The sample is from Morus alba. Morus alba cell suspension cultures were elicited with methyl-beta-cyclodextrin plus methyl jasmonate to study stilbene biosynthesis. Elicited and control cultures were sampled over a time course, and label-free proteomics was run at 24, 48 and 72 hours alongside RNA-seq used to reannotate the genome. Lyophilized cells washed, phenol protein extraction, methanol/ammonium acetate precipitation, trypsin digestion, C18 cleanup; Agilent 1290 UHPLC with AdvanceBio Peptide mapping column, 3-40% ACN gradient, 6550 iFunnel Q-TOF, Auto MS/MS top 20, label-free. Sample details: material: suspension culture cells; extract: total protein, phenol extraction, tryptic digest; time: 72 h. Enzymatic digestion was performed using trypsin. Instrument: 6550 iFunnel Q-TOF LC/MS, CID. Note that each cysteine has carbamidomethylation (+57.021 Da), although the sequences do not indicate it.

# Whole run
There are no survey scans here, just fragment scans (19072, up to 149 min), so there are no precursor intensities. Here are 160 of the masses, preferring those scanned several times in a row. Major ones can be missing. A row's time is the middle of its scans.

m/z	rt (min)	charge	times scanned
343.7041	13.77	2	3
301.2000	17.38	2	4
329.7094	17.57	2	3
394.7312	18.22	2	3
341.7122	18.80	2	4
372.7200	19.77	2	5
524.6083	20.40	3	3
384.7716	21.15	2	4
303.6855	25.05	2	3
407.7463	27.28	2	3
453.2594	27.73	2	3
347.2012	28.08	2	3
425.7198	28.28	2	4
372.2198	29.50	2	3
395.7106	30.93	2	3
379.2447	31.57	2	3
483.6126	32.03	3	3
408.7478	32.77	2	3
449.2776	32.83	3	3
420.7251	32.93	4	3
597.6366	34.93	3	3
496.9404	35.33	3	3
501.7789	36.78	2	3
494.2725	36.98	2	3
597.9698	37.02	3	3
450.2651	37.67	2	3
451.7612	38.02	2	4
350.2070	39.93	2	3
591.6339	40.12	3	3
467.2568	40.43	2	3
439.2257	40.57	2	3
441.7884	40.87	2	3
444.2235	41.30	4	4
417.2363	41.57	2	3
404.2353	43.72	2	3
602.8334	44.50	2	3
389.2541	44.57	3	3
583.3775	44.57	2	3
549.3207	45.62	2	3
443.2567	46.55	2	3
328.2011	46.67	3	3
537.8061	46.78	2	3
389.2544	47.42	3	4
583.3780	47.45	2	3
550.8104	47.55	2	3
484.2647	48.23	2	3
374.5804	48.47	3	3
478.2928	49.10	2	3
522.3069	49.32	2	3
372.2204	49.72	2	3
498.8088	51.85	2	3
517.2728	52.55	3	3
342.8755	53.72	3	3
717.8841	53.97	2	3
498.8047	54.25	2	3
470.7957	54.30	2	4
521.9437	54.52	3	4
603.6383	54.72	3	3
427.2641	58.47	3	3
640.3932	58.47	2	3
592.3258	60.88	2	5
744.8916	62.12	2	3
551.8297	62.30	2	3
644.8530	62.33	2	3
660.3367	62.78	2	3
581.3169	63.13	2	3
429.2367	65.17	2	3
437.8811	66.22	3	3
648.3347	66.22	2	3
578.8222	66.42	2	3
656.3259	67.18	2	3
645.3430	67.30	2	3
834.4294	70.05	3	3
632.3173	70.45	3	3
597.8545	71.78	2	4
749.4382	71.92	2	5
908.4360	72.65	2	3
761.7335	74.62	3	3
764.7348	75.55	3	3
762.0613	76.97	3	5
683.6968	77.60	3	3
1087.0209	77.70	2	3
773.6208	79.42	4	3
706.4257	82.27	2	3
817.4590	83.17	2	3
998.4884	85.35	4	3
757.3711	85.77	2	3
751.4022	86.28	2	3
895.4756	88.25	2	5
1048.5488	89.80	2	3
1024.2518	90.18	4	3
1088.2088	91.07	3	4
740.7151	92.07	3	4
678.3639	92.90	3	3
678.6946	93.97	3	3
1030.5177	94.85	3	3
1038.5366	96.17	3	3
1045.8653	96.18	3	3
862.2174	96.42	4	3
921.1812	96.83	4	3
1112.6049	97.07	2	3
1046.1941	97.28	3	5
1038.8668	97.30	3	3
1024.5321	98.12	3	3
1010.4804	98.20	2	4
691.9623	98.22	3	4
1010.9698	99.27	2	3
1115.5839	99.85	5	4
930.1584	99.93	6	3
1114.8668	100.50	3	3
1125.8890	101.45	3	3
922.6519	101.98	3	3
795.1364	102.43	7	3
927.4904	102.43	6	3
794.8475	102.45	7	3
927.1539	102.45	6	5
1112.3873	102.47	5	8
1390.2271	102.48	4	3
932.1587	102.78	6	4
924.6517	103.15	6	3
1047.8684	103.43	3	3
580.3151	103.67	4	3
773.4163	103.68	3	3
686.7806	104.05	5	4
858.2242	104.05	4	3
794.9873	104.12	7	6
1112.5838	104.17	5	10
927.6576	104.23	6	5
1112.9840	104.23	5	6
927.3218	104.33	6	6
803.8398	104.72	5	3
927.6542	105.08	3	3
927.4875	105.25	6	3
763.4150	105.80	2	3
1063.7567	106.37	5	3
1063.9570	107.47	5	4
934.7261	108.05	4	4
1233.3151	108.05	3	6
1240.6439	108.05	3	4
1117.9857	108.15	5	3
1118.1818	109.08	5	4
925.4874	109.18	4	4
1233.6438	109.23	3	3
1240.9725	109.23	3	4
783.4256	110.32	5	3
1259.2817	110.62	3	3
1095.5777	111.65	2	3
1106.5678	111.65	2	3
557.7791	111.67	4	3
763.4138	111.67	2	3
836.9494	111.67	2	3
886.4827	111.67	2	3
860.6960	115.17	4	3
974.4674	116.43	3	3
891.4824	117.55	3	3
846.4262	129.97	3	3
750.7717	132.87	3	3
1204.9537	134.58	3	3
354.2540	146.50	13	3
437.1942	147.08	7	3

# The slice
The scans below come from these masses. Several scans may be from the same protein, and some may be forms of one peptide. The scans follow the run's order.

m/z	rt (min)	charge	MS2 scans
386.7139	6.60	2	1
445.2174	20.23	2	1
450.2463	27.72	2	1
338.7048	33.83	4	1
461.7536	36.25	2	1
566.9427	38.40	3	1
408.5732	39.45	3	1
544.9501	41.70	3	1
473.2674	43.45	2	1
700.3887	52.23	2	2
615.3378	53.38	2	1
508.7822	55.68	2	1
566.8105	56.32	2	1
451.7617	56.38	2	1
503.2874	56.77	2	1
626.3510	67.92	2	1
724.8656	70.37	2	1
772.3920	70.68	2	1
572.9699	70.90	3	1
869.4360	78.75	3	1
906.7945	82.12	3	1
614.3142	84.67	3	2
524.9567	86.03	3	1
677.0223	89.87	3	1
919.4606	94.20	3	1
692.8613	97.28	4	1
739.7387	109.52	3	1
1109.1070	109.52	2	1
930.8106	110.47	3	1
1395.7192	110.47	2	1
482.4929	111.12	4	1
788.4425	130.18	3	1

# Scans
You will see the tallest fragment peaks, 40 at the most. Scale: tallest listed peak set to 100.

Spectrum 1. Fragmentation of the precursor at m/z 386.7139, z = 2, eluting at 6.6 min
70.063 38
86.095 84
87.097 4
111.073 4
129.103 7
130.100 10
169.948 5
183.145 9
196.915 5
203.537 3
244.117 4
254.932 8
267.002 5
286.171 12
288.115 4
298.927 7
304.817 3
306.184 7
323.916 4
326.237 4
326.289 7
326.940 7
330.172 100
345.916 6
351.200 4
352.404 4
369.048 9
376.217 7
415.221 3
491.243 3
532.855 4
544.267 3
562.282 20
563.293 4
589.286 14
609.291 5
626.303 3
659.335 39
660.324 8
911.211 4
Peak annotations: y3 = 376.217, y4 = 491.243, y5 = 562.282, y6 = 659.335, y6(2+) = 330.172, b6 = 626.303, y1-18 = 129.103, y5-18 = 544.267, b6-17 = 609.291, internal-ADT = 288.115, immonium P = 70.063, immonium L/I = 86.095, immonium L/I 13C = 87.097
Leading candidate: LPADTQK
P(correct): 95%
Protein: Cysteine proteinase 15A (L484_019413, W9S1N3, Morus notabilis)

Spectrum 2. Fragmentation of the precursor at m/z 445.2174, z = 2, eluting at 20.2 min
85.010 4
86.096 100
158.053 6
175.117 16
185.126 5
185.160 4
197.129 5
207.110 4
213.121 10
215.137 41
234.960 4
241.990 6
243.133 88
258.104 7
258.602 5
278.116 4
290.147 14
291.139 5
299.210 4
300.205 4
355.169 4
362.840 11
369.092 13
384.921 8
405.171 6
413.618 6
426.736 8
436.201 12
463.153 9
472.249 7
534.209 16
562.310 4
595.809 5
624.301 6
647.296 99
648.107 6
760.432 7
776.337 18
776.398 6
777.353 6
Peak annotations: y1 = 175.117, y2 = 290.147, y3 = 405.171, y4 = 534.209, y5 = 647.296, y6 = 776.337, b2 = 243.133, y4-18(2+) = 258.602, a2 = 215.137, precursor-18(2+) = 436.201, immonium L/I = 86.096
Leading candidate: IEIEDDR
P(correct): 99%
Protein: SHSP domain-containing protein (L484_000756, W9R7P7, Morus notabilis)

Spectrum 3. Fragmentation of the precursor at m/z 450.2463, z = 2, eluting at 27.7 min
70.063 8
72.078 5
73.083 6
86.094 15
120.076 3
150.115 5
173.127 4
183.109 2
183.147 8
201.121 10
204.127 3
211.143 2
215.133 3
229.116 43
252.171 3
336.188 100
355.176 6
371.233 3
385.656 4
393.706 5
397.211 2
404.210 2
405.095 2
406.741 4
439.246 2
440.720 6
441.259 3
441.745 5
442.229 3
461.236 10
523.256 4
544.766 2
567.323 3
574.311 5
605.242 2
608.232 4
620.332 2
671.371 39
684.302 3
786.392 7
Peak annotations: y4 = 404.210, y5 = 461.236, y6 = 574.311, y7 = 671.371, y7(2+) = 336.188, y8 = 786.392, y8(2+) = 393.706, b2 = 229.116, b4 = 439.246, a2 = 201.121, internal-PL-28 = 183.147, internal-PL = 211.143, immonium P = 70.063, immonium L/I = 86.094
Leading candidate: IDPLGEGAK
P(correct): 99%
Protein: alpha-mannosidase (L484_008682, W9R0T3, Morus notabilis)

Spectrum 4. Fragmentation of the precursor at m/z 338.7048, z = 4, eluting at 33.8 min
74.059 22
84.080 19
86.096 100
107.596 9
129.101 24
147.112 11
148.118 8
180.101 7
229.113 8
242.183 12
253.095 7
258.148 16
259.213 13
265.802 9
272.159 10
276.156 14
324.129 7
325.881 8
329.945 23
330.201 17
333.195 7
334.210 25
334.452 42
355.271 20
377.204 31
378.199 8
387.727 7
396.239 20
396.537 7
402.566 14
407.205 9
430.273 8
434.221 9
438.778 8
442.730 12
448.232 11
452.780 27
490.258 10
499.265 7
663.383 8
Peak annotations: y1 = 147.112, y1(2+) = 74.059, y2 = 276.156, y3 = 377.204, y4 = 448.232, y7(2+) = 407.205, y8(2+) = 442.730, y9(2+) = 499.265, b2 = 242.183, b3 = 355.271, b7(2+) = 396.239, b8(2+) = 452.780, b11(3+) = 402.566, y1-18 = 129.101, y2-18 = 258.148, y3-18(2+) = 180.101, y5-18(2+) = 272.159, y8-17(2+) = 434.221, y9-18(2+) = 490.258, b7-17(2+) = 387.727, precursor-17(4+) = 334.452, internal-AHD = 324.129, immonium K-17 = 84.080, immonium L/I = 86.096
Leading candidate: KLILAHDIATEK
P(correct): 99%
Protein: Pyruvate dehydrogenase E1 component subunit alpha (L484_027852, W9RNK6, Morus notabilis)

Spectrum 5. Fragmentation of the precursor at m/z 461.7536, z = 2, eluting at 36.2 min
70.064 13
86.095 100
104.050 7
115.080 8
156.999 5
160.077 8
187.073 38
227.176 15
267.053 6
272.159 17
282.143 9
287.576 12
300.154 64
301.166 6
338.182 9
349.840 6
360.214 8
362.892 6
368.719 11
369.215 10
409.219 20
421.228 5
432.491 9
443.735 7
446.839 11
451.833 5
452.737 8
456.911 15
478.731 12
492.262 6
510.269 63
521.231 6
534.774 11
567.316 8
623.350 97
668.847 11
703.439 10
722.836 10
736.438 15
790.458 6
Peak annotations: y2 = 338.182, y3 = 409.219, y4 = 510.269, y5 = 623.350, y6 = 736.438, y6(2+) = 368.719, b2 = 187.073, b3 = 300.154, y4-18 = 492.262, y6-17(2+) = 360.214, y7-17 = 790.458, b3-18 = 282.143, b6-18 = 567.316, a3 = 272.159, internal-II = 227.176, immonium L/I = 86.095
Leading candidate: DAIITAYR
P(correct): 99%
Protein: Pyruvate dehydrogenase E1 component subunit alpha (L484_027852, W9RNK6, Morus notabilis)

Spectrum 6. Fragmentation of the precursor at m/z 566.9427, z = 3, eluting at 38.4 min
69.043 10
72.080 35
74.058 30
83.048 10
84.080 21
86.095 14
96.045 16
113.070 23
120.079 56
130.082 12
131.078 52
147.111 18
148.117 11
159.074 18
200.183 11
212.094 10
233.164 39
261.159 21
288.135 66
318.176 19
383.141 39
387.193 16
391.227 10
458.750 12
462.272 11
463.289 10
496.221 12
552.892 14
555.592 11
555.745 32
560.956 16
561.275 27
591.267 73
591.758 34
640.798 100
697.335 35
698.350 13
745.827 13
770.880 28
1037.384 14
Peak annotations: y1 = 147.111, y2 = 261.159, y3 = 318.176, y10(2+) = 555.745, y11(2+) = 591.267, y12(2+) = 640.798, y13(2+) = 697.335, y14(2+) = 770.880, b2 = 159.074, b3-18 = 288.135, precursor-17(3+) = 561.275, immonium V = 72.080, immonium K-17 = 84.080, immonium L/I = 86.095, immonium F = 120.079
Leading candidate: GTFIVAGGYDREDGNK
P(correct): 99%
Protein: Putative 12-oxophytodienoate reductase 11 (L484_014299, W9S0R4, Morus notabilis)

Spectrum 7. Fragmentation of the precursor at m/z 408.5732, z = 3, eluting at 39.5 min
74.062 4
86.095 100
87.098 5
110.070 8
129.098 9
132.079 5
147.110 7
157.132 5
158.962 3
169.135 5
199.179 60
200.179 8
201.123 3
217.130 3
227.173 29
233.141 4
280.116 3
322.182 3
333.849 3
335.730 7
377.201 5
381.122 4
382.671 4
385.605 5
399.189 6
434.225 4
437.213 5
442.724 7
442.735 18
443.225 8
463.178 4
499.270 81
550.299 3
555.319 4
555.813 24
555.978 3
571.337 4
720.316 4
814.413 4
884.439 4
Relative to scan 4, this peptide measures about 128.09 Da lighter. Shared peaks include that scan's y1, y3, y8(2+) and y9(2+). Shifted by that mass: that scan's b3 to 227.173 (b2 here).
Peak annotations: y1 = 147.110, y3 = 377.201, y8 = 884.439, y8(2+) = 442.724, y9(2+) = 499.270, y10(2+) = 555.813, b2 = 227.173, a2 = 199.179, internal-LAH = 322.182, internal-LAHD = 437.213, immonium L/I = 86.095, immonium H = 110.070, immonium L/I 13C = 87.098, y8(2+) 13C = 443.225
Leading candidate: LILAHDIATEK
P(correct): 99%
Protein: Pyruvate dehydrogenase E1 component subunit alpha (L484_027852, W9RNK6, Morus notabilis)

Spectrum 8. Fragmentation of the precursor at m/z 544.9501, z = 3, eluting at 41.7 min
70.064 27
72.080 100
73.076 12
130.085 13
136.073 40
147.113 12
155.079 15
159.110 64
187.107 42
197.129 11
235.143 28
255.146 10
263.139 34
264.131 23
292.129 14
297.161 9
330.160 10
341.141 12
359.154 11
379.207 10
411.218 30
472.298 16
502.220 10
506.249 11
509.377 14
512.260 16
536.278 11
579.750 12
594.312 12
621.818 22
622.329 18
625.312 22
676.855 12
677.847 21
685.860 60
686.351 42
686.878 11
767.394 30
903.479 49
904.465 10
Peak annotations: y1 = 147.113, y5 = 625.312, y7(2+) = 411.218, y12(2+) = 621.818, y13(2+) = 685.860, y14(2+) = 767.394, b2 = 263.139, y1-17 = 130.085, y13-18(2+) = 676.855, a2 = 235.143, internal-PV = 197.129, internal-YQ = 292.129, immonium P = 70.064, immonium V = 72.080, immonium Y = 136.073
Leading candidate: VYQGHAVGPVTFETK
P(correct): 90%
Protein: Sulfurtransferase (L484_003021, W9R534, Morus notabilis)

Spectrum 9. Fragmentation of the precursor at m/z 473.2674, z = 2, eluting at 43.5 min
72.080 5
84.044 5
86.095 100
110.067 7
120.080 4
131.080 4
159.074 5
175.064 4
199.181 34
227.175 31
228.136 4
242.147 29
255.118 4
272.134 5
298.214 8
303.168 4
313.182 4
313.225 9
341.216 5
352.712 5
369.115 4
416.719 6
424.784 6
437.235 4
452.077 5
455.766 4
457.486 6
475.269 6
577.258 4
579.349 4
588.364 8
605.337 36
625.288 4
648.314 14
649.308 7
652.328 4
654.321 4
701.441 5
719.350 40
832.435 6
Peak annotations: y5 = 648.314, y6 = 719.350, y7 = 832.435, y7(2+) = 416.719, b2 = 227.175, b3 = 298.214, y2-17 = 272.134, a2 = 199.181, internal-IN = 228.136, immonium L/I = 86.095
Leading candidate: ILAMDINR
P(correct): 90%
Protein: Caffeoyl-CoA O-methyltransferase (L484_027504, W9S8U4, Morus notabilis)

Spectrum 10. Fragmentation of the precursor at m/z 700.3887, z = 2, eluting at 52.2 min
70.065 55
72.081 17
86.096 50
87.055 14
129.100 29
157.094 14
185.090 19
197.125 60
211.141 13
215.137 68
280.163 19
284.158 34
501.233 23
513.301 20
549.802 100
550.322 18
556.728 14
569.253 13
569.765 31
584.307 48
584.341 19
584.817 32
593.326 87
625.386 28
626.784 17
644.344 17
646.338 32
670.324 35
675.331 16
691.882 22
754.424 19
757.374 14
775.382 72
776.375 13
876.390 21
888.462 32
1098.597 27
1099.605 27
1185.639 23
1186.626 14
Peak annotations: y6 = 646.338, y7 = 775.382, y8 = 888.462, y10 = 1098.597, y10(2+) = 549.802, y11 = 1185.639, y11(2+) = 593.326, b2 = 215.137, b6 = 625.386, b7 = 754.424, y1-18 = 129.100, y7-18 = 757.374, y11-18(2+) = 584.307, y11-17(2+) = 584.817, b2-18 = 197.125, b3-18 = 284.158, precursor-17(2+) = 691.882, internal-SP-28 = 157.094, internal-SP = 185.090, internal-PL = 211.141, internal-PLLEP = 550.322, immonium P = 70.065, immonium V = 72.081, immonium L/I = 86.096, y10 13C = 1099.605
Leading candidate: ITSPLLEPSSVEK
P(correct): 90%
Protein: Proteasome subunit alpha type (L484_024735, W9RD00, Morus notabilis)

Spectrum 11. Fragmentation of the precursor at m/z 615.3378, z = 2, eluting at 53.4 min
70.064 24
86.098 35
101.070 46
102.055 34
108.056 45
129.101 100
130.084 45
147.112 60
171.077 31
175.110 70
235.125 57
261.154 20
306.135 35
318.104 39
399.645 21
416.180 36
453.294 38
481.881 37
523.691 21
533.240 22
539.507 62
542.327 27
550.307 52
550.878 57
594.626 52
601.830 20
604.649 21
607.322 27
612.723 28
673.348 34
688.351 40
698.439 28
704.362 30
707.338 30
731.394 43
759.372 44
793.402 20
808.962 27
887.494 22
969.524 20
Peak annotations: y1 = 147.112, y2 = 261.154, y5 = 542.327, b6 = 759.372, y1-18 = 129.101, y1-17 = 130.084, immonium P = 70.064, immonium L/I = 86.098, immonium E = 102.055
Leading candidate: [Formyl]-RFELNAPLNK
P(correct): 30%
Protein: Putative 12-oxophytodienoate reductase 11 (L484_014299, W9S0R4, Morus notabilis), if the peptide is right

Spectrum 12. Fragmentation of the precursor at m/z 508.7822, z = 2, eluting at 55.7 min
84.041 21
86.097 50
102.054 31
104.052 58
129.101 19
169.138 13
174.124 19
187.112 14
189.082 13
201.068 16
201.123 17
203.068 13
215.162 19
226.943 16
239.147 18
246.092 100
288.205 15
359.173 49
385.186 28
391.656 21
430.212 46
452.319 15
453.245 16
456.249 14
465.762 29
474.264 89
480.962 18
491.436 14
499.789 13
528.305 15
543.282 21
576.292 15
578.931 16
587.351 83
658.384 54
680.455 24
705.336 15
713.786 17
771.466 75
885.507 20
Peak annotations: y2 = 288.205, y4 = 474.264, y5 = 587.351, y6 = 658.384, y7 = 771.466, y8 = 885.507, b2 = 246.092, b3 = 359.173, b4 = 430.212, b5 = 543.282, y4-18 = 456.249, immonium L/I = 86.097, immonium E = 102.054, immonium M = 104.052
Leading candidate: MNLAIGEIR
P(correct): 99%
Protein: Protein FLX-like 3 (L484_004540, W9SJA0, Morus notabilis)

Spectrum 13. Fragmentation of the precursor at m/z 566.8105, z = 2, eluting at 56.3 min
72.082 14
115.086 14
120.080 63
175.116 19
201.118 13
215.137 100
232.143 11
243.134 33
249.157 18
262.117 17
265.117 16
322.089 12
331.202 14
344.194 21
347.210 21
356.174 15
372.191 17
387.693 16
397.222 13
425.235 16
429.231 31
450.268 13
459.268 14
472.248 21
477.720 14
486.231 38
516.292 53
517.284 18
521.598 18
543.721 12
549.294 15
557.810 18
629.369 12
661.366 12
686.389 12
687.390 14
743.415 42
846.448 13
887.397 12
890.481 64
Peak annotations: y1 = 175.116, y2 = 232.143, y4 = 459.268, y5 = 516.292, y6 = 629.369, y7 = 686.389, y8 = 743.415, y9 = 890.481, b2 = 243.134, b3-18 = 372.191, b5-18 = 486.231, a2 = 215.137, precursor-18(2+) = 557.810, internal-FGG = 262.117, immonium V = 72.082, immonium F = 120.080
Leading candidate: ELFGGIGQVGR
P(correct): 99%
Protein: RNA-binding protein EWS (L484_000541, W9SEA1, Morus notabilis)

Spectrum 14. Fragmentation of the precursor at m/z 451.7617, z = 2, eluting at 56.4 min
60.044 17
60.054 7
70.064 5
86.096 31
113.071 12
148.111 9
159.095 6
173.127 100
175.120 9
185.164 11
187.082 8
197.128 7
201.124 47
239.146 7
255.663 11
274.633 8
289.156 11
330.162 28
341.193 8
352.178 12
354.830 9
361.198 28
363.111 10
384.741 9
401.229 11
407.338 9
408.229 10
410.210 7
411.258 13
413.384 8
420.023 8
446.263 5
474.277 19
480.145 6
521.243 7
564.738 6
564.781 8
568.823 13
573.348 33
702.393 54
Peak annotations: y1 = 175.120, y2 = 361.198, y3 = 474.277, y4 = 573.348, y5 = 702.393, b2 = 201.124, b3 = 330.162, a1 = 60.044, a2 = 173.127, immonium L/I = 86.096
Leading candidate: SLEVIWR
P(correct): 99%
Protein: Alpha-mannosidase (L484_026663, W9SCX2, Morus notabilis)

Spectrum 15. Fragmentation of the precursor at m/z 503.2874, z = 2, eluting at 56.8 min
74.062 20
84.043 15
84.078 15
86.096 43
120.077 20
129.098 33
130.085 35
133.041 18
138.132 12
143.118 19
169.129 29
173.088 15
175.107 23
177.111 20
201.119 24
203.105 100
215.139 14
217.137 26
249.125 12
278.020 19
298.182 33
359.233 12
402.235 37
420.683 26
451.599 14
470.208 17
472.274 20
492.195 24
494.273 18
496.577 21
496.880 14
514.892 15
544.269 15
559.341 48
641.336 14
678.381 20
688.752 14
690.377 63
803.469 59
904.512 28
Peak annotations: y5 = 559.341, y6 = 690.377, y7 = 803.469, y7(2+) = 402.235, y8 = 904.512, b2 = 203.105, y1-17 = 130.085, a2 = 175.107, precursor-18(2+) = 494.273, internal-TI = 215.139, immonium L/I = 86.096
Leading candidate: TTIMLADLK
P(correct): 99%
Protein: Uncharacterized protein (L484_017847, W9R0G1, Morus notabilis)

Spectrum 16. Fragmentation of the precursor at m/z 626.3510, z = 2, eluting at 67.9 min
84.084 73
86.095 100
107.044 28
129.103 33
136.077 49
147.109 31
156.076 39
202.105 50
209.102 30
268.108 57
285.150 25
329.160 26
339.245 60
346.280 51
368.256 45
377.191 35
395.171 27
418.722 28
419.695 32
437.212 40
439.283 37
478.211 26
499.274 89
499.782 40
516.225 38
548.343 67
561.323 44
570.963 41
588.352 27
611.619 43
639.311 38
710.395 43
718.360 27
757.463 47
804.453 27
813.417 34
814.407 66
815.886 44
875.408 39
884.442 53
Peak annotations: y5 = 561.323, y7 = 813.417, y8 = 884.442, y9(2+) = 499.274, b3 = 368.256, b7 = 804.453, y1-18 = 129.103, internal-LAHD = 437.212, immonium L/I = 86.095
Leading candidate: [Formyl]-LILAHDIATEK
P(correct): 85%
Protein: Pyruvate dehydrogenase E1 component subunit alpha (L484_027852, W9RNK6, Morus notabilis)

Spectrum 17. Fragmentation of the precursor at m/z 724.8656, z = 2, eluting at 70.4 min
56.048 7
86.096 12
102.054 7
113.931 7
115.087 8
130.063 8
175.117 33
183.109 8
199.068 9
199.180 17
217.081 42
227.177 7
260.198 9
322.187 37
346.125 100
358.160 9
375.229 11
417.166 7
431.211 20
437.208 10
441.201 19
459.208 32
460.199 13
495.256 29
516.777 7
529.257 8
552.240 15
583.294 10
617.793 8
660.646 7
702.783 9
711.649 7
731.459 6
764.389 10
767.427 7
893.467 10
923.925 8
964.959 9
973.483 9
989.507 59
Peak annotations: y1 = 175.117, y2 = 322.187, y3 = 437.208, y4 = 552.240, y6 = 764.389, y8 = 989.507, y8(2+) = 495.256, b2 = 217.081, b3 = 346.125, b4 = 459.208, b2-18 = 199.068, b4-18 = 441.201, a4 = 431.211, internal-DEI = 358.160, immonium L/I = 86.096, immonium E = 102.054
Leading candidate: TDEIPQIVN[Deamidated]DFR via the M+1 peak
P(correct): 90%
Protein: Putative 12-oxophytodienoate reductase 11 (L484_014299, W9S0R4, Morus notabilis) (or a close relative)

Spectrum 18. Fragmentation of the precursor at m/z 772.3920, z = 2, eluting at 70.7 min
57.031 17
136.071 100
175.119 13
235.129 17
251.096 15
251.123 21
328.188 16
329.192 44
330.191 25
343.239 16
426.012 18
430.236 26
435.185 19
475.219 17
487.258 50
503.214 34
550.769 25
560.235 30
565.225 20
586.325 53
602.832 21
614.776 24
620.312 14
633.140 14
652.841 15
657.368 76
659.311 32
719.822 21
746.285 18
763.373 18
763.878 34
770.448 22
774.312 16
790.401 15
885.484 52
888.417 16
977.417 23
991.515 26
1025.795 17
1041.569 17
Peak annotations: y1 = 175.119, y3 = 329.192, y4 = 430.236, y5 = 487.258, y6 = 586.325, y7 = 657.368, y8 = 770.448, y9 = 885.484, y11 = 1041.569, b4 = 503.214, b5 = 560.235, b6 = 659.311, a4 = 475.219, precursor-18(2+) = 763.373, precursor-17(2+) = 763.878, internal-VDI = 328.188, internal-DYGV = 435.185
Leading candidate: [Gln->pyro-Glu]-QLDYGVDIAVGTPGR
P(correct): 99%
Protein: DEAD-box ATP-dependent RNA helicase 53 (L484_017721, W9T057, Morus notabilis)

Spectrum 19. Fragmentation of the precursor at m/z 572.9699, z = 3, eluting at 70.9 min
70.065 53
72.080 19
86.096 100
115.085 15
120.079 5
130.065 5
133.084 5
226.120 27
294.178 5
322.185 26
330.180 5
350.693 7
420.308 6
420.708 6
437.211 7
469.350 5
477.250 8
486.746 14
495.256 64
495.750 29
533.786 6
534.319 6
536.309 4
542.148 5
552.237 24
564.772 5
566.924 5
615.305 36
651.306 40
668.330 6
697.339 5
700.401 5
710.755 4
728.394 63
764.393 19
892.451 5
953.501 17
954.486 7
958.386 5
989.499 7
Peak annotations: y2 = 322.185, y3 = 437.211, y4 = 552.237, y5 = 651.306, y6 = 764.393, y7 = 892.451, y8 = 989.499, y8(2+) = 495.256, b5 = 615.305, b6 = 728.394, b8 = 953.501, b8(2+) = 477.250, b9(2+) = 533.786, y8-17(2+) = 486.746, immonium P = 70.065, immonium V = 72.080, immonium L/I = 86.096, immonium F = 120.079
Leading candidate: LRTDEIPQIVN[Deamidated]DFR
P(correct): 99%
Protein: Putative 12-oxophytodienoate reductase 11 (L484_014299, W9S0R4, Morus notabilis) (or a close relative)

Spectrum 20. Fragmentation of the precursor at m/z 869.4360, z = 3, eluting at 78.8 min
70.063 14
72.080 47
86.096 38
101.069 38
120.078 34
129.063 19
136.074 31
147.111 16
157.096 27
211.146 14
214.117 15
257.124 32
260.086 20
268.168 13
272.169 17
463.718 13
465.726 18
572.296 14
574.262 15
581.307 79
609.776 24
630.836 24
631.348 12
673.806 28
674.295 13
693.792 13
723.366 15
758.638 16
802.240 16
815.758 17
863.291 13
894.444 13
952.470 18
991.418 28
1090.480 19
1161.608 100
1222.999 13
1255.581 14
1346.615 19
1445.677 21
Peak annotations: y1 = 147.111, y8 = 894.444, y11 = 1161.608, y11(2+) = 581.307, y12(2+) = 630.836, b3 = 260.086, b10 = 991.418, b11 = 1090.480, b12(2+) = 574.262, b13(2+) = 609.776, b14 = 1346.615, b14(2+) = 673.806, b15 = 1445.677, internal-GA = 129.063, internal-VG = 157.096, internal-GAQ = 257.124, immonium P = 70.063, immonium V = 72.080, immonium L/I = 86.096, immonium Q = 101.069, immonium F = 120.078, immonium Y = 136.074
Leading candidate: DSGFYGGHGIVGAQVPLGCGLAFAQK
P(correct): 90%
Protein: Pyruvate dehydrogenase E1 component subunit alpha (L484_027852, W9RNK6, Morus notabilis)

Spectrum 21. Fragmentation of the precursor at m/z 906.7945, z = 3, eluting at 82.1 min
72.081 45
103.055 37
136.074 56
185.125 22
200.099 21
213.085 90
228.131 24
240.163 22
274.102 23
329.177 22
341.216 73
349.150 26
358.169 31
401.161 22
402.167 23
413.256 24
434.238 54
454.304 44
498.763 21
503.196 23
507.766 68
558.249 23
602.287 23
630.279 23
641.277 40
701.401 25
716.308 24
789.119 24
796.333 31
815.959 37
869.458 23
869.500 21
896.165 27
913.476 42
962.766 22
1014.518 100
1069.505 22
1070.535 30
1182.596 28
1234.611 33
Peak annotations: y3 = 434.238, y6 = 701.401, y9 = 1014.518, y9(2+) = 507.766, y11 = 1234.611, b3 = 228.131, b4 = 341.216, b5 = 454.304, y9-18(2+) = 498.763, internal-QGY = 349.150, internal-TAQG = 358.169, immonium V = 72.081, immonium Y = 136.074
Leading candidate: GGLLIAEATGVSDTAQGYPDTPGIWTK
P(correct): 90%
Protein: Putative 12-oxophytodienoate reductase 11 (L484_014299, W9S0R4, Morus notabilis)

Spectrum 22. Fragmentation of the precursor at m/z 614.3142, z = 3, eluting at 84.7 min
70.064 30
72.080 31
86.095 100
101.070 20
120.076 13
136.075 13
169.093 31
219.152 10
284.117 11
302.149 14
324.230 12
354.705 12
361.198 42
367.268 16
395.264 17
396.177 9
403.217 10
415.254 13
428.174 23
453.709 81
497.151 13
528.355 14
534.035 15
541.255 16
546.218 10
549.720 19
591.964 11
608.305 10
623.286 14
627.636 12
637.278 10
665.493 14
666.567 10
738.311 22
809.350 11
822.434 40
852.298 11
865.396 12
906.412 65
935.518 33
Peak annotations: y2 = 361.198, y4 = 623.286, y5 = 738.311, y6 = 809.350, y7 = 906.412, y7(2+) = 453.709, b4 = 395.264, b8 = 822.434, b9 = 935.518, y6-18(2+) = 396.177, a4 = 367.268, precursor-18(3+) = 608.305, internal-PIL = 324.230, internal-PTND = 428.174, internal-PADFD = 546.218, immonium P = 70.064, immonium L/I = 86.095
Leading candidate: APILPTNDLPADFDWR
P(correct): 90%
Protein: Cysteine proteinase 15A (L484_019413, W9S1N3, Morus notabilis)

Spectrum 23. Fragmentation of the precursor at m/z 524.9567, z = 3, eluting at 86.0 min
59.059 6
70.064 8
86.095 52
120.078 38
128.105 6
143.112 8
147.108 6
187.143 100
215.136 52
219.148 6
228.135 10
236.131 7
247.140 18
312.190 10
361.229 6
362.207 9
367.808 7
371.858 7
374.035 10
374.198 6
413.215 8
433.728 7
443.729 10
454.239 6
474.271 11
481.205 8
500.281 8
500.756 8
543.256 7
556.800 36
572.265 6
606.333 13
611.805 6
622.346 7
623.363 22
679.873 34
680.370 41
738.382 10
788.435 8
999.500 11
Peak annotations: y5 = 623.363, y5(2+) = 312.190, y6 = 738.382, y8 = 999.500, y9(2+) = 556.800, y10(2+) = 606.333, y11(2+) = 679.873, b2 = 215.136, b3 = 362.207, a2 = 187.143, internal-IN = 228.135, internal-FVIN = 474.271, immonium P = 70.064, immonium L/I = 86.095, y11(2+) 13C = 680.370
Leading candidate: TLFVINFDPLHTR
P(correct): 99%
Protein: Arginine/serine-rich-splicing factor RSP31 (L484_023468, W9S2E8, Morus notabilis)

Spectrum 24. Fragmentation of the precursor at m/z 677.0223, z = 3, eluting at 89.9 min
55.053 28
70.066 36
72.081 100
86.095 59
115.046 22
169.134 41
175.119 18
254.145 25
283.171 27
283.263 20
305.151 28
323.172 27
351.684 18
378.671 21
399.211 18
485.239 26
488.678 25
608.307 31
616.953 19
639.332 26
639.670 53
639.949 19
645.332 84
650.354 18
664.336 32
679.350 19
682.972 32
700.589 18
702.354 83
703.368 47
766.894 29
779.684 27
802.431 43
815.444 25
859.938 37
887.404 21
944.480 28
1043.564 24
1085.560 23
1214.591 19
Peak annotations: y1 = 175.119, y5 = 645.332, y5(2+) = 323.172, y6 = 702.354, y6(2+) = 351.684, y7 = 815.444, y8 = 944.480, y9 = 1043.564, y15(2+) = 859.938, b11 = 1085.560, b12 = 1214.591, immonium P = 70.066, immonium V = 72.081, immonium L/I = 86.095
Leading candidate: GGPVDPQTLVVELGPMEIR and a sodium ion in place of a proton (+21.982 Da), position not fixed by the fragments
P(correct): 40%
Protein: alpha-mannosidase (L484_008682, W9R0T3, Morus notabilis), if the peptide is right

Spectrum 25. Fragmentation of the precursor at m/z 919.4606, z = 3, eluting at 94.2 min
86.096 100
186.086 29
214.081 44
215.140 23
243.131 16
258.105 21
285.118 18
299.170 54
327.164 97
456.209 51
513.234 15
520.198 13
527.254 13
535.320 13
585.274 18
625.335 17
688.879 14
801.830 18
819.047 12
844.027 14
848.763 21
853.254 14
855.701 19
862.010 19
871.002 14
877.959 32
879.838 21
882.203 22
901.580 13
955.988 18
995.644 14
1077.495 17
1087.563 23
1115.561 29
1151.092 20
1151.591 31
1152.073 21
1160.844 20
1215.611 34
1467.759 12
Peak annotations: y4 = 535.320, y15(2+) = 877.959, y20(2+) = 1115.561, y21(2+) = 1151.092, y22(2+) = 1215.611, b2 = 214.081, b3 = 327.164, b4 = 456.209, b5 = 527.254, a2 = 186.086, a3 = 299.170, internal-IE-28 = 215.140, internal-IE = 243.131, internal-EAG = 258.105, immonium L/I = 86.096, y21(2+) 13C = 1151.591
Leading candidate: [Formyl]-NAIEAGFDGVEIHAAHGYLIDQFLK
P(correct): 40%
Protein: a variant or close relative of Putative 12-oxophytodienoate reductase 11 (L484_014299, W9S0R4, Morus notabilis), if the peptide is right

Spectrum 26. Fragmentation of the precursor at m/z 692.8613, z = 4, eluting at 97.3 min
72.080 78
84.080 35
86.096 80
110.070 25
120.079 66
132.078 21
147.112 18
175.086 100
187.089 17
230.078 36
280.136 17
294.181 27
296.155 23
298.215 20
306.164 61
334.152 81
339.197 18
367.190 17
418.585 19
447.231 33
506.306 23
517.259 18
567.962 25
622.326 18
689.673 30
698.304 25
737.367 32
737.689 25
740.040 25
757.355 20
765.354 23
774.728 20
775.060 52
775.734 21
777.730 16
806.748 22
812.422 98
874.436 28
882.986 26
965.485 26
Peak annotations: y1 = 147.112, y2 = 294.181, y9(2+) = 517.259, y18(2+) = 965.485, y19(3+) = 689.673, y22(3+) = 774.728, y23(3+) = 812.422, y24(3+) = 874.436, b2 = 334.152, b3 = 447.231, a2 = 306.164, immonium V = 72.080, immonium K-17 = 84.080, immonium L/I = 86.096, immonium H = 110.070, immonium F = 120.079, y22(3+) 13C = 775.060
Leading candidate: FWILAAHPEMNLLAAGHDSGMIVFK
P(correct): 65%
Protein: Coatomer subunit alpha (L484_026907, W9RBI1, Morus notabilis), if the peptide is right

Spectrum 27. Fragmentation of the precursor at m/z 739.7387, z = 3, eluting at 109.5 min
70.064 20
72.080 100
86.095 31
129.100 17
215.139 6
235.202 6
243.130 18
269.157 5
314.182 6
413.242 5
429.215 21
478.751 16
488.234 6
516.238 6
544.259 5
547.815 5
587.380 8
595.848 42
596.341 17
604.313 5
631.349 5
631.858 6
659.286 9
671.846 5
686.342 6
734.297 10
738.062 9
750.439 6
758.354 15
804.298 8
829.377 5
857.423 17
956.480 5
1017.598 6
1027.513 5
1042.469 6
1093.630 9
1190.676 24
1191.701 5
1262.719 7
Peak annotations: y5 = 587.380, y6 = 750.439, y9 = 1093.630, y10 = 1190.676, y10(2+) = 595.848, b2 = 243.130, b5 = 544.259, b6 = 659.286, b7 = 758.354, b8 = 857.423, b9 = 956.480, b10 = 1027.513, a2 = 215.139, internal-PPFVY = 604.313, immonium P = 70.064, immonium V = 72.080, immonium L/I = 86.095
Leading candidate: LESDVDVVVAPPFVYLDLVK
P(correct): 99%
Protein: Triosephosphate isomerase (L484_024951, W9R6S4, Morus notabilis)

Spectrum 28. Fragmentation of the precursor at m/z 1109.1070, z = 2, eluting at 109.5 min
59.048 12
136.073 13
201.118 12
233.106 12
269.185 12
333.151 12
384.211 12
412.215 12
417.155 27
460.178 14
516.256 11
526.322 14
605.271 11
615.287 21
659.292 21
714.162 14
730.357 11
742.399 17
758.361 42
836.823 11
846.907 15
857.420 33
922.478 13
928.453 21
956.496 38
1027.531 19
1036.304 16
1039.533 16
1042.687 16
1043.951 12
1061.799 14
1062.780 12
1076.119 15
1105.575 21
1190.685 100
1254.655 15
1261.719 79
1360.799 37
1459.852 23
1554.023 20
The same neutral mass as scan 27, in a different charge state and at about the same time. Shared peaks include scan 27's b6, b7, b8, b9, b10 and y10.
Peak annotations: y10 = 1190.685, y11 = 1261.719, y12 = 1360.799, y13 = 1459.852, b6 = 659.292, b7 = 758.361, b8 = 857.420, b9 = 956.496, b10 = 1027.531, immonium Y = 136.073
Leading candidate: LESDVDVVVAPPFVYLDLVK
P(correct): 90%
Protein: Triosephosphate isomerase (L484_024951, W9R6S4, Morus notabilis)

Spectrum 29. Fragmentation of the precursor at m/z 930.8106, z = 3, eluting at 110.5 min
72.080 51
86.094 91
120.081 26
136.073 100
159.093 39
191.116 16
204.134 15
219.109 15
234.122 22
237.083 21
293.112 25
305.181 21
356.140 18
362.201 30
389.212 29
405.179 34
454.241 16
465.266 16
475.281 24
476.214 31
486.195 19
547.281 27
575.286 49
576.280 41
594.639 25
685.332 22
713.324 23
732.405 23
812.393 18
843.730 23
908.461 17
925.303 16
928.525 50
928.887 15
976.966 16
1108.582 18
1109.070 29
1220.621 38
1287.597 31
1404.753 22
Peak annotations: y2 = 204.134, y3 = 305.181, y4 = 362.201, y5 = 475.281, y7 = 732.405, y9 = 928.525, y11 = 1220.621, y13 = 1404.753, y20(2+) = 1108.582, b2 = 219.109, b4 = 405.179, b5 = 476.214, b6 = 575.286, b12 = 1287.597, a2 = 191.116, internal-YE = 293.112, internal-PSWD = 486.195, internal-PSWDNI = 713.324, immonium V = 72.080, immonium L/I = 86.094, immonium F = 120.081, immonium Y = 136.073, immonium W = 159.093
Leading candidate: AFADAVPSWDNIVIAYEPVWAIGTGK
P(correct): 99%
Protein: Triosephosphate isomerase (L484_024951, W9R6S4, Morus notabilis)

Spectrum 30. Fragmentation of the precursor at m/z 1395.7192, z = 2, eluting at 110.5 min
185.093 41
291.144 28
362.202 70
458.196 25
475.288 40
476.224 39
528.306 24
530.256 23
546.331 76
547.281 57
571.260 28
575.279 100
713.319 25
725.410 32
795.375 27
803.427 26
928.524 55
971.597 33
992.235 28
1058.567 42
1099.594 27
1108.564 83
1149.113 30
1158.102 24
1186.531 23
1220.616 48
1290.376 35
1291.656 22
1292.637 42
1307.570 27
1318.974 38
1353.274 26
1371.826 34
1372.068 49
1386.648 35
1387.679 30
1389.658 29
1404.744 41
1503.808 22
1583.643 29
The same neutral mass as scan 29, at another charge and at about the same time. Shared peaks include scan 29's b6, y4, y5, y9, y11, y13 and y20(2+).
Peak annotations: y4 = 362.202, y5 = 475.288, y6 = 546.331, y9 = 928.524, y11 = 1220.616, y12 = 1291.656, y13 = 1404.744, y14 = 1503.808, y20(2+) = 1108.564, y21(2+) = 1158.102, b6 = 575.279, b13 = 1386.648, y6-18 = 528.306, y21-18(2+) = 1149.113, b5-18 = 458.196, a6 = 547.281, internal-PSWDNI = 713.319
Leading candidate: AFADAVPSWDNIVIAYEPVWAIGTGK
P(correct): 90%
Protein: Triosephosphate isomerase (L484_024951, W9R6S4, Morus notabilis)

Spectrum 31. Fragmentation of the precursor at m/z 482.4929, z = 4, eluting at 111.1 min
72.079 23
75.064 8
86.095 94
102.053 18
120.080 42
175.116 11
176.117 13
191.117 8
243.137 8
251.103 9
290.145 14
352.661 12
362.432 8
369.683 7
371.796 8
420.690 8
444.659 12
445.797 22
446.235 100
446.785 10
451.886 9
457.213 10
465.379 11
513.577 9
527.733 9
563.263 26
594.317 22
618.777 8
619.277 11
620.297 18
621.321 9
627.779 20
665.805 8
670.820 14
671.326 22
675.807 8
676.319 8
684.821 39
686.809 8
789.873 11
Peak annotations: y1 = 175.116, y2 = 290.145, y4 = 446.235, y7(2+) = 420.690, y10(2+) = 563.263, y11(2+) = 627.779, y11-18(2+) = 618.777, y11-17(2+) = 619.277, y14-17(2+) = 789.873, a2 = 191.117, immonium V = 72.079, immonium L/I = 86.095, immonium F = 120.080
Leading candidate: FALEIVEAITNEIGVDR + a potassium ion in place of a proton (+37.956 Da) (site open)
P(correct): 35%
Protein: Putative 12-oxophytodienoate reductase 11 (L484_014299, W9S0R4, Morus notabilis), if the peptide is right

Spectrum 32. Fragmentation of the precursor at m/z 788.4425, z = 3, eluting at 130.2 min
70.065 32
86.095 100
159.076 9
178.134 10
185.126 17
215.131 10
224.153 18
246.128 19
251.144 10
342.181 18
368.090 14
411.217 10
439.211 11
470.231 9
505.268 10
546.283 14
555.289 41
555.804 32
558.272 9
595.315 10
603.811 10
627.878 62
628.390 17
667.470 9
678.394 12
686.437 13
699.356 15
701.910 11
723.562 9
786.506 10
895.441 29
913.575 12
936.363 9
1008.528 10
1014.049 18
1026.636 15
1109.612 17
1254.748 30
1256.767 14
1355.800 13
Peak annotations: y6 = 686.437, y8 = 913.575, y9 = 1026.636, y11 = 1254.748, y11(2+) = 627.878, y12 = 1355.800, y12(2+) = 678.394, b4 = 439.211, b10 = 895.441, b11 = 1008.528, b12(2+) = 555.289, b13(2+) = 603.811, b12-18(2+) = 546.283, a4 = 411.217, internal-GT = 159.076, internal-IA = 185.126, internal-PML = 342.181, immonium P = 70.065, immonium L/I = 86.095
Leading candidate: HIGMIAGGTGITPMLQVIEAILK
P(correct): 90%
Protein: NADH-cytochrome b5 reductase (L484_005844, W9QFK6, Morus notabilis)

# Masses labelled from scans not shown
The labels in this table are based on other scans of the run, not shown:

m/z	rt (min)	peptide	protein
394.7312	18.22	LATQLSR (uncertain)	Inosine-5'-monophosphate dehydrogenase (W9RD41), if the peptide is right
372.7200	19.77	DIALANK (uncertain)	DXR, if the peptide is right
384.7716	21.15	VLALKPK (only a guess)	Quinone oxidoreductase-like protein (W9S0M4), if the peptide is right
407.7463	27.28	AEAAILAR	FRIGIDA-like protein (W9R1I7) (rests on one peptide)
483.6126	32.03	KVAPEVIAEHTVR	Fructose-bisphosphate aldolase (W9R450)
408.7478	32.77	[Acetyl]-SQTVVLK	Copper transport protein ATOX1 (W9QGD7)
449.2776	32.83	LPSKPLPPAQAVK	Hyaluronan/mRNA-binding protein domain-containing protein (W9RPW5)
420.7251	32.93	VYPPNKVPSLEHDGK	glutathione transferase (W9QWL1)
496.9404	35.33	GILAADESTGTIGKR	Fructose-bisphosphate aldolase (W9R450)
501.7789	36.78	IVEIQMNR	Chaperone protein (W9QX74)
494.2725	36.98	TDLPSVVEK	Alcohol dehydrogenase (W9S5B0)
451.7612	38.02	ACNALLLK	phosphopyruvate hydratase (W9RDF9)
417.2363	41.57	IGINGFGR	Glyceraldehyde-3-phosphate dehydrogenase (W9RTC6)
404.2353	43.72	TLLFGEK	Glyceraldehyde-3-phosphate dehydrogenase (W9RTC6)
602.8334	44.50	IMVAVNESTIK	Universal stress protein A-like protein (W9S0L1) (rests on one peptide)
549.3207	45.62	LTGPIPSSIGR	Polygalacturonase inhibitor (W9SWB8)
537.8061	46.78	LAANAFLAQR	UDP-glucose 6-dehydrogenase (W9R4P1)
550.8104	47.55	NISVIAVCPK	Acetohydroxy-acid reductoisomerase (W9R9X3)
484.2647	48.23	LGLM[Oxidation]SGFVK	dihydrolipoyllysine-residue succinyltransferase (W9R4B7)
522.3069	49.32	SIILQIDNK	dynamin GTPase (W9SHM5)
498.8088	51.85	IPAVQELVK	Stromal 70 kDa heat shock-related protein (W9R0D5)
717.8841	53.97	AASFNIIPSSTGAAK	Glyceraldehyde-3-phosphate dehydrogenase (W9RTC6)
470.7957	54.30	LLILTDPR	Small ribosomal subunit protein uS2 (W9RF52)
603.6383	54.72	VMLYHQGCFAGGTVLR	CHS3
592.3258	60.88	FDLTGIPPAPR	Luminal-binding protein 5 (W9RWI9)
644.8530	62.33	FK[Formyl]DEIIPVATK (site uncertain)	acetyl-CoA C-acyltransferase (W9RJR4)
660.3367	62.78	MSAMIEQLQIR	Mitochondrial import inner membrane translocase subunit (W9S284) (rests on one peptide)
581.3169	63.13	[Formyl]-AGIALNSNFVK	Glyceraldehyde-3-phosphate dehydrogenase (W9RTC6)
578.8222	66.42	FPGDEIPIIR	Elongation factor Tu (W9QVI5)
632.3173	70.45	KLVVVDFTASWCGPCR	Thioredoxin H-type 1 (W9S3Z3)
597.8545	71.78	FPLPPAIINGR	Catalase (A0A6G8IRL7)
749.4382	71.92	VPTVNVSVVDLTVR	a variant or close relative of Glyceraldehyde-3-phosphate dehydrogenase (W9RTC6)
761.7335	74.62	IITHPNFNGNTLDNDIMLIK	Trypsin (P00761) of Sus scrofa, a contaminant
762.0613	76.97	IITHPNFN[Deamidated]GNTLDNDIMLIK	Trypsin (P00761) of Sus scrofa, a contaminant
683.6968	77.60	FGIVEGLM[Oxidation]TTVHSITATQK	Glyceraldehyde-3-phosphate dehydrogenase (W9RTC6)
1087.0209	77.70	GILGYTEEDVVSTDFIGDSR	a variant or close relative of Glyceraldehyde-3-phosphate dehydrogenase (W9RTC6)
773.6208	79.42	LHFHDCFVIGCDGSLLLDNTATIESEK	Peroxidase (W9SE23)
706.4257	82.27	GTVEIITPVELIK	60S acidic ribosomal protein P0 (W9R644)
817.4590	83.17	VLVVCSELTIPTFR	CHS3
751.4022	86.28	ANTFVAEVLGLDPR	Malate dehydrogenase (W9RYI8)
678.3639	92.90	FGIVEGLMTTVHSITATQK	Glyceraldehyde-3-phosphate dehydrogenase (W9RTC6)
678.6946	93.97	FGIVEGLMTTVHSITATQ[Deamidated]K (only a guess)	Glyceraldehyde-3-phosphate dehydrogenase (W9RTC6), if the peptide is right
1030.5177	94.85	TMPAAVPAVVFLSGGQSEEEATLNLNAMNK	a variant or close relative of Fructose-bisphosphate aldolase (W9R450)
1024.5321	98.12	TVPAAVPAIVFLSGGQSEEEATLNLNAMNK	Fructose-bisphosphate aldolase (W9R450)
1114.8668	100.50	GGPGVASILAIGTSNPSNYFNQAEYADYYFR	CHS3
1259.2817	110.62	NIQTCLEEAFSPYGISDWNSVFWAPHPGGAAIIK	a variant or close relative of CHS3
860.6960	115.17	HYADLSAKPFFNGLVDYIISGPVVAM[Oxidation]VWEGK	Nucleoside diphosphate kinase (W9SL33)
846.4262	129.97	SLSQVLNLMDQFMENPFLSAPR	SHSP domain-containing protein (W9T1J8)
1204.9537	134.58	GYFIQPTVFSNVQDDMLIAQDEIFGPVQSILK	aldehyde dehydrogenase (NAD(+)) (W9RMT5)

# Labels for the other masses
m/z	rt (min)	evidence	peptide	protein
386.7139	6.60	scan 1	LPADTQK	Cysteine proteinase 15A (W9S1N3)
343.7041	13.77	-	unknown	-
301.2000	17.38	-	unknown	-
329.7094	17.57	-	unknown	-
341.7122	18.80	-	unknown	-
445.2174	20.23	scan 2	IEIEDDR	SHSP domain-containing protein (W9R7P7)
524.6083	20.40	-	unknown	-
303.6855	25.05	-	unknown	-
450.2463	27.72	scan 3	IDPLGEGAK	alpha-mannosidase (W9R0T3)
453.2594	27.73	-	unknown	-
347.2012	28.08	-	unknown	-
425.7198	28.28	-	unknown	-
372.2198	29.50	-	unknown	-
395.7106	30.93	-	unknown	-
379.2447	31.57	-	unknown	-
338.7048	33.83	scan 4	KLILAHDIATEK	Pyruvate dehydrogenase E1 component subunit alpha (W9RNK6)
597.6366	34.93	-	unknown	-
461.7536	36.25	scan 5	DAIITAYR	Pyruvate dehydrogenase E1 component subunit alpha (W9RNK6)
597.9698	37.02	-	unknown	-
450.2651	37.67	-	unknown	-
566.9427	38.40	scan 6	GTFIVAGGYDREDGNK	Putative 12-oxophytodienoate reductase 11 (W9S0R4)
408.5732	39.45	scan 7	LILAHDIATEK	Pyruvate dehydrogenase E1 component subunit alpha (W9RNK6)
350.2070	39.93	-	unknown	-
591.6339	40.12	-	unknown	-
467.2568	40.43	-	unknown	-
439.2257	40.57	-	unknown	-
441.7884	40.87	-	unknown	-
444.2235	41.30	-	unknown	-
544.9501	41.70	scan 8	VYQGHAVGPVTFETK	Sulfurtransferase (W9R534)
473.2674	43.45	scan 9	ILAMDINR	Caffeoyl-CoA O-methyltransferase (W9S8U4)
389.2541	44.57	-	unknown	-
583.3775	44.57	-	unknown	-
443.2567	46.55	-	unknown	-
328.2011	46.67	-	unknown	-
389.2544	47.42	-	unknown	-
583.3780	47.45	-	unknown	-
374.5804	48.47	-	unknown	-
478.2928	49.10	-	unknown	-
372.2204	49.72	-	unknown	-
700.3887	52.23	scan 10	ITSPLLEPSSVEK	Proteasome subunit alpha type (W9RD00)
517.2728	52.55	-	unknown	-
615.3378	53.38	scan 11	[Formyl]-RFELNAPLNK (only a guess)	Putative 12-oxophytodienoate reductase 11 (W9S0R4), if the peptide is right
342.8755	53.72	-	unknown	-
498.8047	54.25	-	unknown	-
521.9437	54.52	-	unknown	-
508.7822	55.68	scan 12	MNLAIGEIR	Protein FLX-like 3 (W9SJA0)
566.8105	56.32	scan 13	ELFGGIGQVGR	RNA-binding protein EWS (W9SEA1)
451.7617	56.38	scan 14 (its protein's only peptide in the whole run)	SLEVIWR	Alpha-mannosidase (W9SCX2) (rests on one peptide)
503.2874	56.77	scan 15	TTIMLADLK	Uncharacterized protein (W9R0G1)
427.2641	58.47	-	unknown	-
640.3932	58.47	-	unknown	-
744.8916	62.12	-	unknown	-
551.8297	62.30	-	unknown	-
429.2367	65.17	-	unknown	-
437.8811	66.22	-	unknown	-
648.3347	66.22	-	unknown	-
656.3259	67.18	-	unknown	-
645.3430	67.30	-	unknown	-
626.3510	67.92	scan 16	[Formyl]-LILAHDIATEK	Pyruvate dehydrogenase E1 component subunit alpha (W9RNK6)
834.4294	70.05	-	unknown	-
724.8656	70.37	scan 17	TDEIPQIVN[Deamidated]DFR via the M+1 peak	Putative 12-oxophytodienoate reductase 11 (W9S0R4) (or a close relative)
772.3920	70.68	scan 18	[Gln->pyro-Glu]-QLDYGVDIAVGTPGR	DEAD-box ATP-dependent RNA helicase 53 (W9T057)
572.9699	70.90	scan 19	LRTDEIPQIVN[Deamidated]DFR	Putative 12-oxophytodienoate reductase 11 (W9S0R4) (or a close relative)
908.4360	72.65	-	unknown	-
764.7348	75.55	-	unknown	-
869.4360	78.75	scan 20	DSGFYGGHGIVGAQVPLGCGLAFAQK	Pyruvate dehydrogenase E1 component subunit alpha (W9RNK6)
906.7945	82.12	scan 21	GGLLIAEATGVSDTAQGYPDTPGIWTK	Putative 12-oxophytodienoate reductase 11 (W9S0R4)
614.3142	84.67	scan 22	APILPTNDLPADFDWR	Cysteine proteinase 15A (W9S1N3)
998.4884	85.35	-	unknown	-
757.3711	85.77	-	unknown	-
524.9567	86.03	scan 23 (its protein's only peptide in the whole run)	TLFVINFDPLHTR	Arginine/serine-rich-splicing factor RSP31 (W9S2E8) (rests on one peptide)
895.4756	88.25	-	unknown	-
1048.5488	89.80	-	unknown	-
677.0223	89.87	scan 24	GGPVDPQTLVVELGPMEIR + a sodium ion in place of a proton (+21.982 Da) (site open) (only a guess)	alpha-mannosidase (W9R0T3), if the peptide is right
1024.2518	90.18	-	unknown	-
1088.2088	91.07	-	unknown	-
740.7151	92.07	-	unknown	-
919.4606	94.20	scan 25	[Formyl]-NAIEAGFDGVEIHAAHGYLIDQFLK (only a guess)	a variant or close relative of Putative 12-oxophytodienoate reductase 11 (W9S0R4), if the peptide is right
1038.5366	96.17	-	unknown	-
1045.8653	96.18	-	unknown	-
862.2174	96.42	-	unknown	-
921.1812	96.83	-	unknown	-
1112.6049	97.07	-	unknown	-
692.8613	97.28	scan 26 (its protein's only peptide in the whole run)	FWILAAHPEMNLLAAGHDSGMIVFK (uncertain)	Coatomer subunit alpha (W9RBI1), if the peptide is right (rests on one peptide)
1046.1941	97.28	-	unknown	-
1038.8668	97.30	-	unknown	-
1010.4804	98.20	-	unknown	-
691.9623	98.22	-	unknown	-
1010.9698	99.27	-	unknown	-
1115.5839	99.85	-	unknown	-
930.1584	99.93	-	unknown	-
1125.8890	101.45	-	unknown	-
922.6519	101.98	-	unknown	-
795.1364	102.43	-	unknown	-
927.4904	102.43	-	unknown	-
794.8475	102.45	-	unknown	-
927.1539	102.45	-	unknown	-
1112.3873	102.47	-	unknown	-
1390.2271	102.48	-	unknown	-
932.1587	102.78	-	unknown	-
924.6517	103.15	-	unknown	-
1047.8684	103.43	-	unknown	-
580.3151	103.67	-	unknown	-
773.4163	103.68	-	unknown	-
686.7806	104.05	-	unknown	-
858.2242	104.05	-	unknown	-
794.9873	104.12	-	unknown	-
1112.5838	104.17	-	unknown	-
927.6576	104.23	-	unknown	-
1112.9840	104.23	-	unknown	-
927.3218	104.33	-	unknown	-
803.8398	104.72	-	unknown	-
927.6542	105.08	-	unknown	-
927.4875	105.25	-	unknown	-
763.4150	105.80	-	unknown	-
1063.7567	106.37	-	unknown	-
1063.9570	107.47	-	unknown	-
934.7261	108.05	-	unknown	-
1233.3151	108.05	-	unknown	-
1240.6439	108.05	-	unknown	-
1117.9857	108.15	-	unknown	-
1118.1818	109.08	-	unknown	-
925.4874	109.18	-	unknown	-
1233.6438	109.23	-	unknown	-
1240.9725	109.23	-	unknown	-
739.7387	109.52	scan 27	LESDVDVVVAPPFVYLDLVK	Triosephosphate isomerase (W9R6S4)
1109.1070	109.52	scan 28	LESDVDVVVAPPFVYLDLVK	Triosephosphate isomerase (W9R6S4)
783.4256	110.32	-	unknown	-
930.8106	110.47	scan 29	AFADAVPSWDNIVIAYEPVWAIGTGK	Triosephosphate isomerase (W9R6S4)
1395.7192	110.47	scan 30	AFADAVPSWDNIVIAYEPVWAIGTGK	Triosephosphate isomerase (W9R6S4)
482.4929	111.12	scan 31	FALEIVEAITNEIGVDR + a potassium ion in place of a proton (+37.956 Da) (site open) (only a guess)	Putative 12-oxophytodienoate reductase 11 (W9S0R4), if the peptide is right
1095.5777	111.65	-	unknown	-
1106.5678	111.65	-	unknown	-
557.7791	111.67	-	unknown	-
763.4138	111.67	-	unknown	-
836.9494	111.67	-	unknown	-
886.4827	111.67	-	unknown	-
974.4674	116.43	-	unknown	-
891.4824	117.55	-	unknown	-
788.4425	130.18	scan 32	HIGMIAGGTGITPMLQVIEAILK	NADH-cytochrome b5 reductase (W9QFK6)
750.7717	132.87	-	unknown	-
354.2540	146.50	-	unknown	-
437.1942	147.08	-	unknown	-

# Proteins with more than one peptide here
- Scans 1 and 22: 2 peptides of Cysteine proteinase 15A (L484_019413, W9S1N3, Morus notabilis). These scans cover residues 120-142 of its 372 residues.
- Scans 4, 5, 7, 16 and 20: 4 peptides of Pyruvate dehydrogenase E1 component subunit alpha (L484_027852, W9RNK6, Morus notabilis). These scans cover residues 45-52, 92-117 and 256-267 of its 324 residues.
- Scans 6, 17, 19 and 21: 4 peptides of Putative 12-oxophytodienoate reductase 11 (L484_014299, W9S0R4, Morus notabilis). These scans cover residues 57-83, 153-166 and 298-313 of its 372 residues. 2 of the peptides could also come from a close relative. Scans 11, 25 and 31 may belong here too.
- Scans 27, 28, 29 and 30: 2 peptides of Triosephosphate isomerase (L484_024951, W9R6S4, Morus notabilis). These scans cover residues 102-121 and 218-243 of its 324 residues.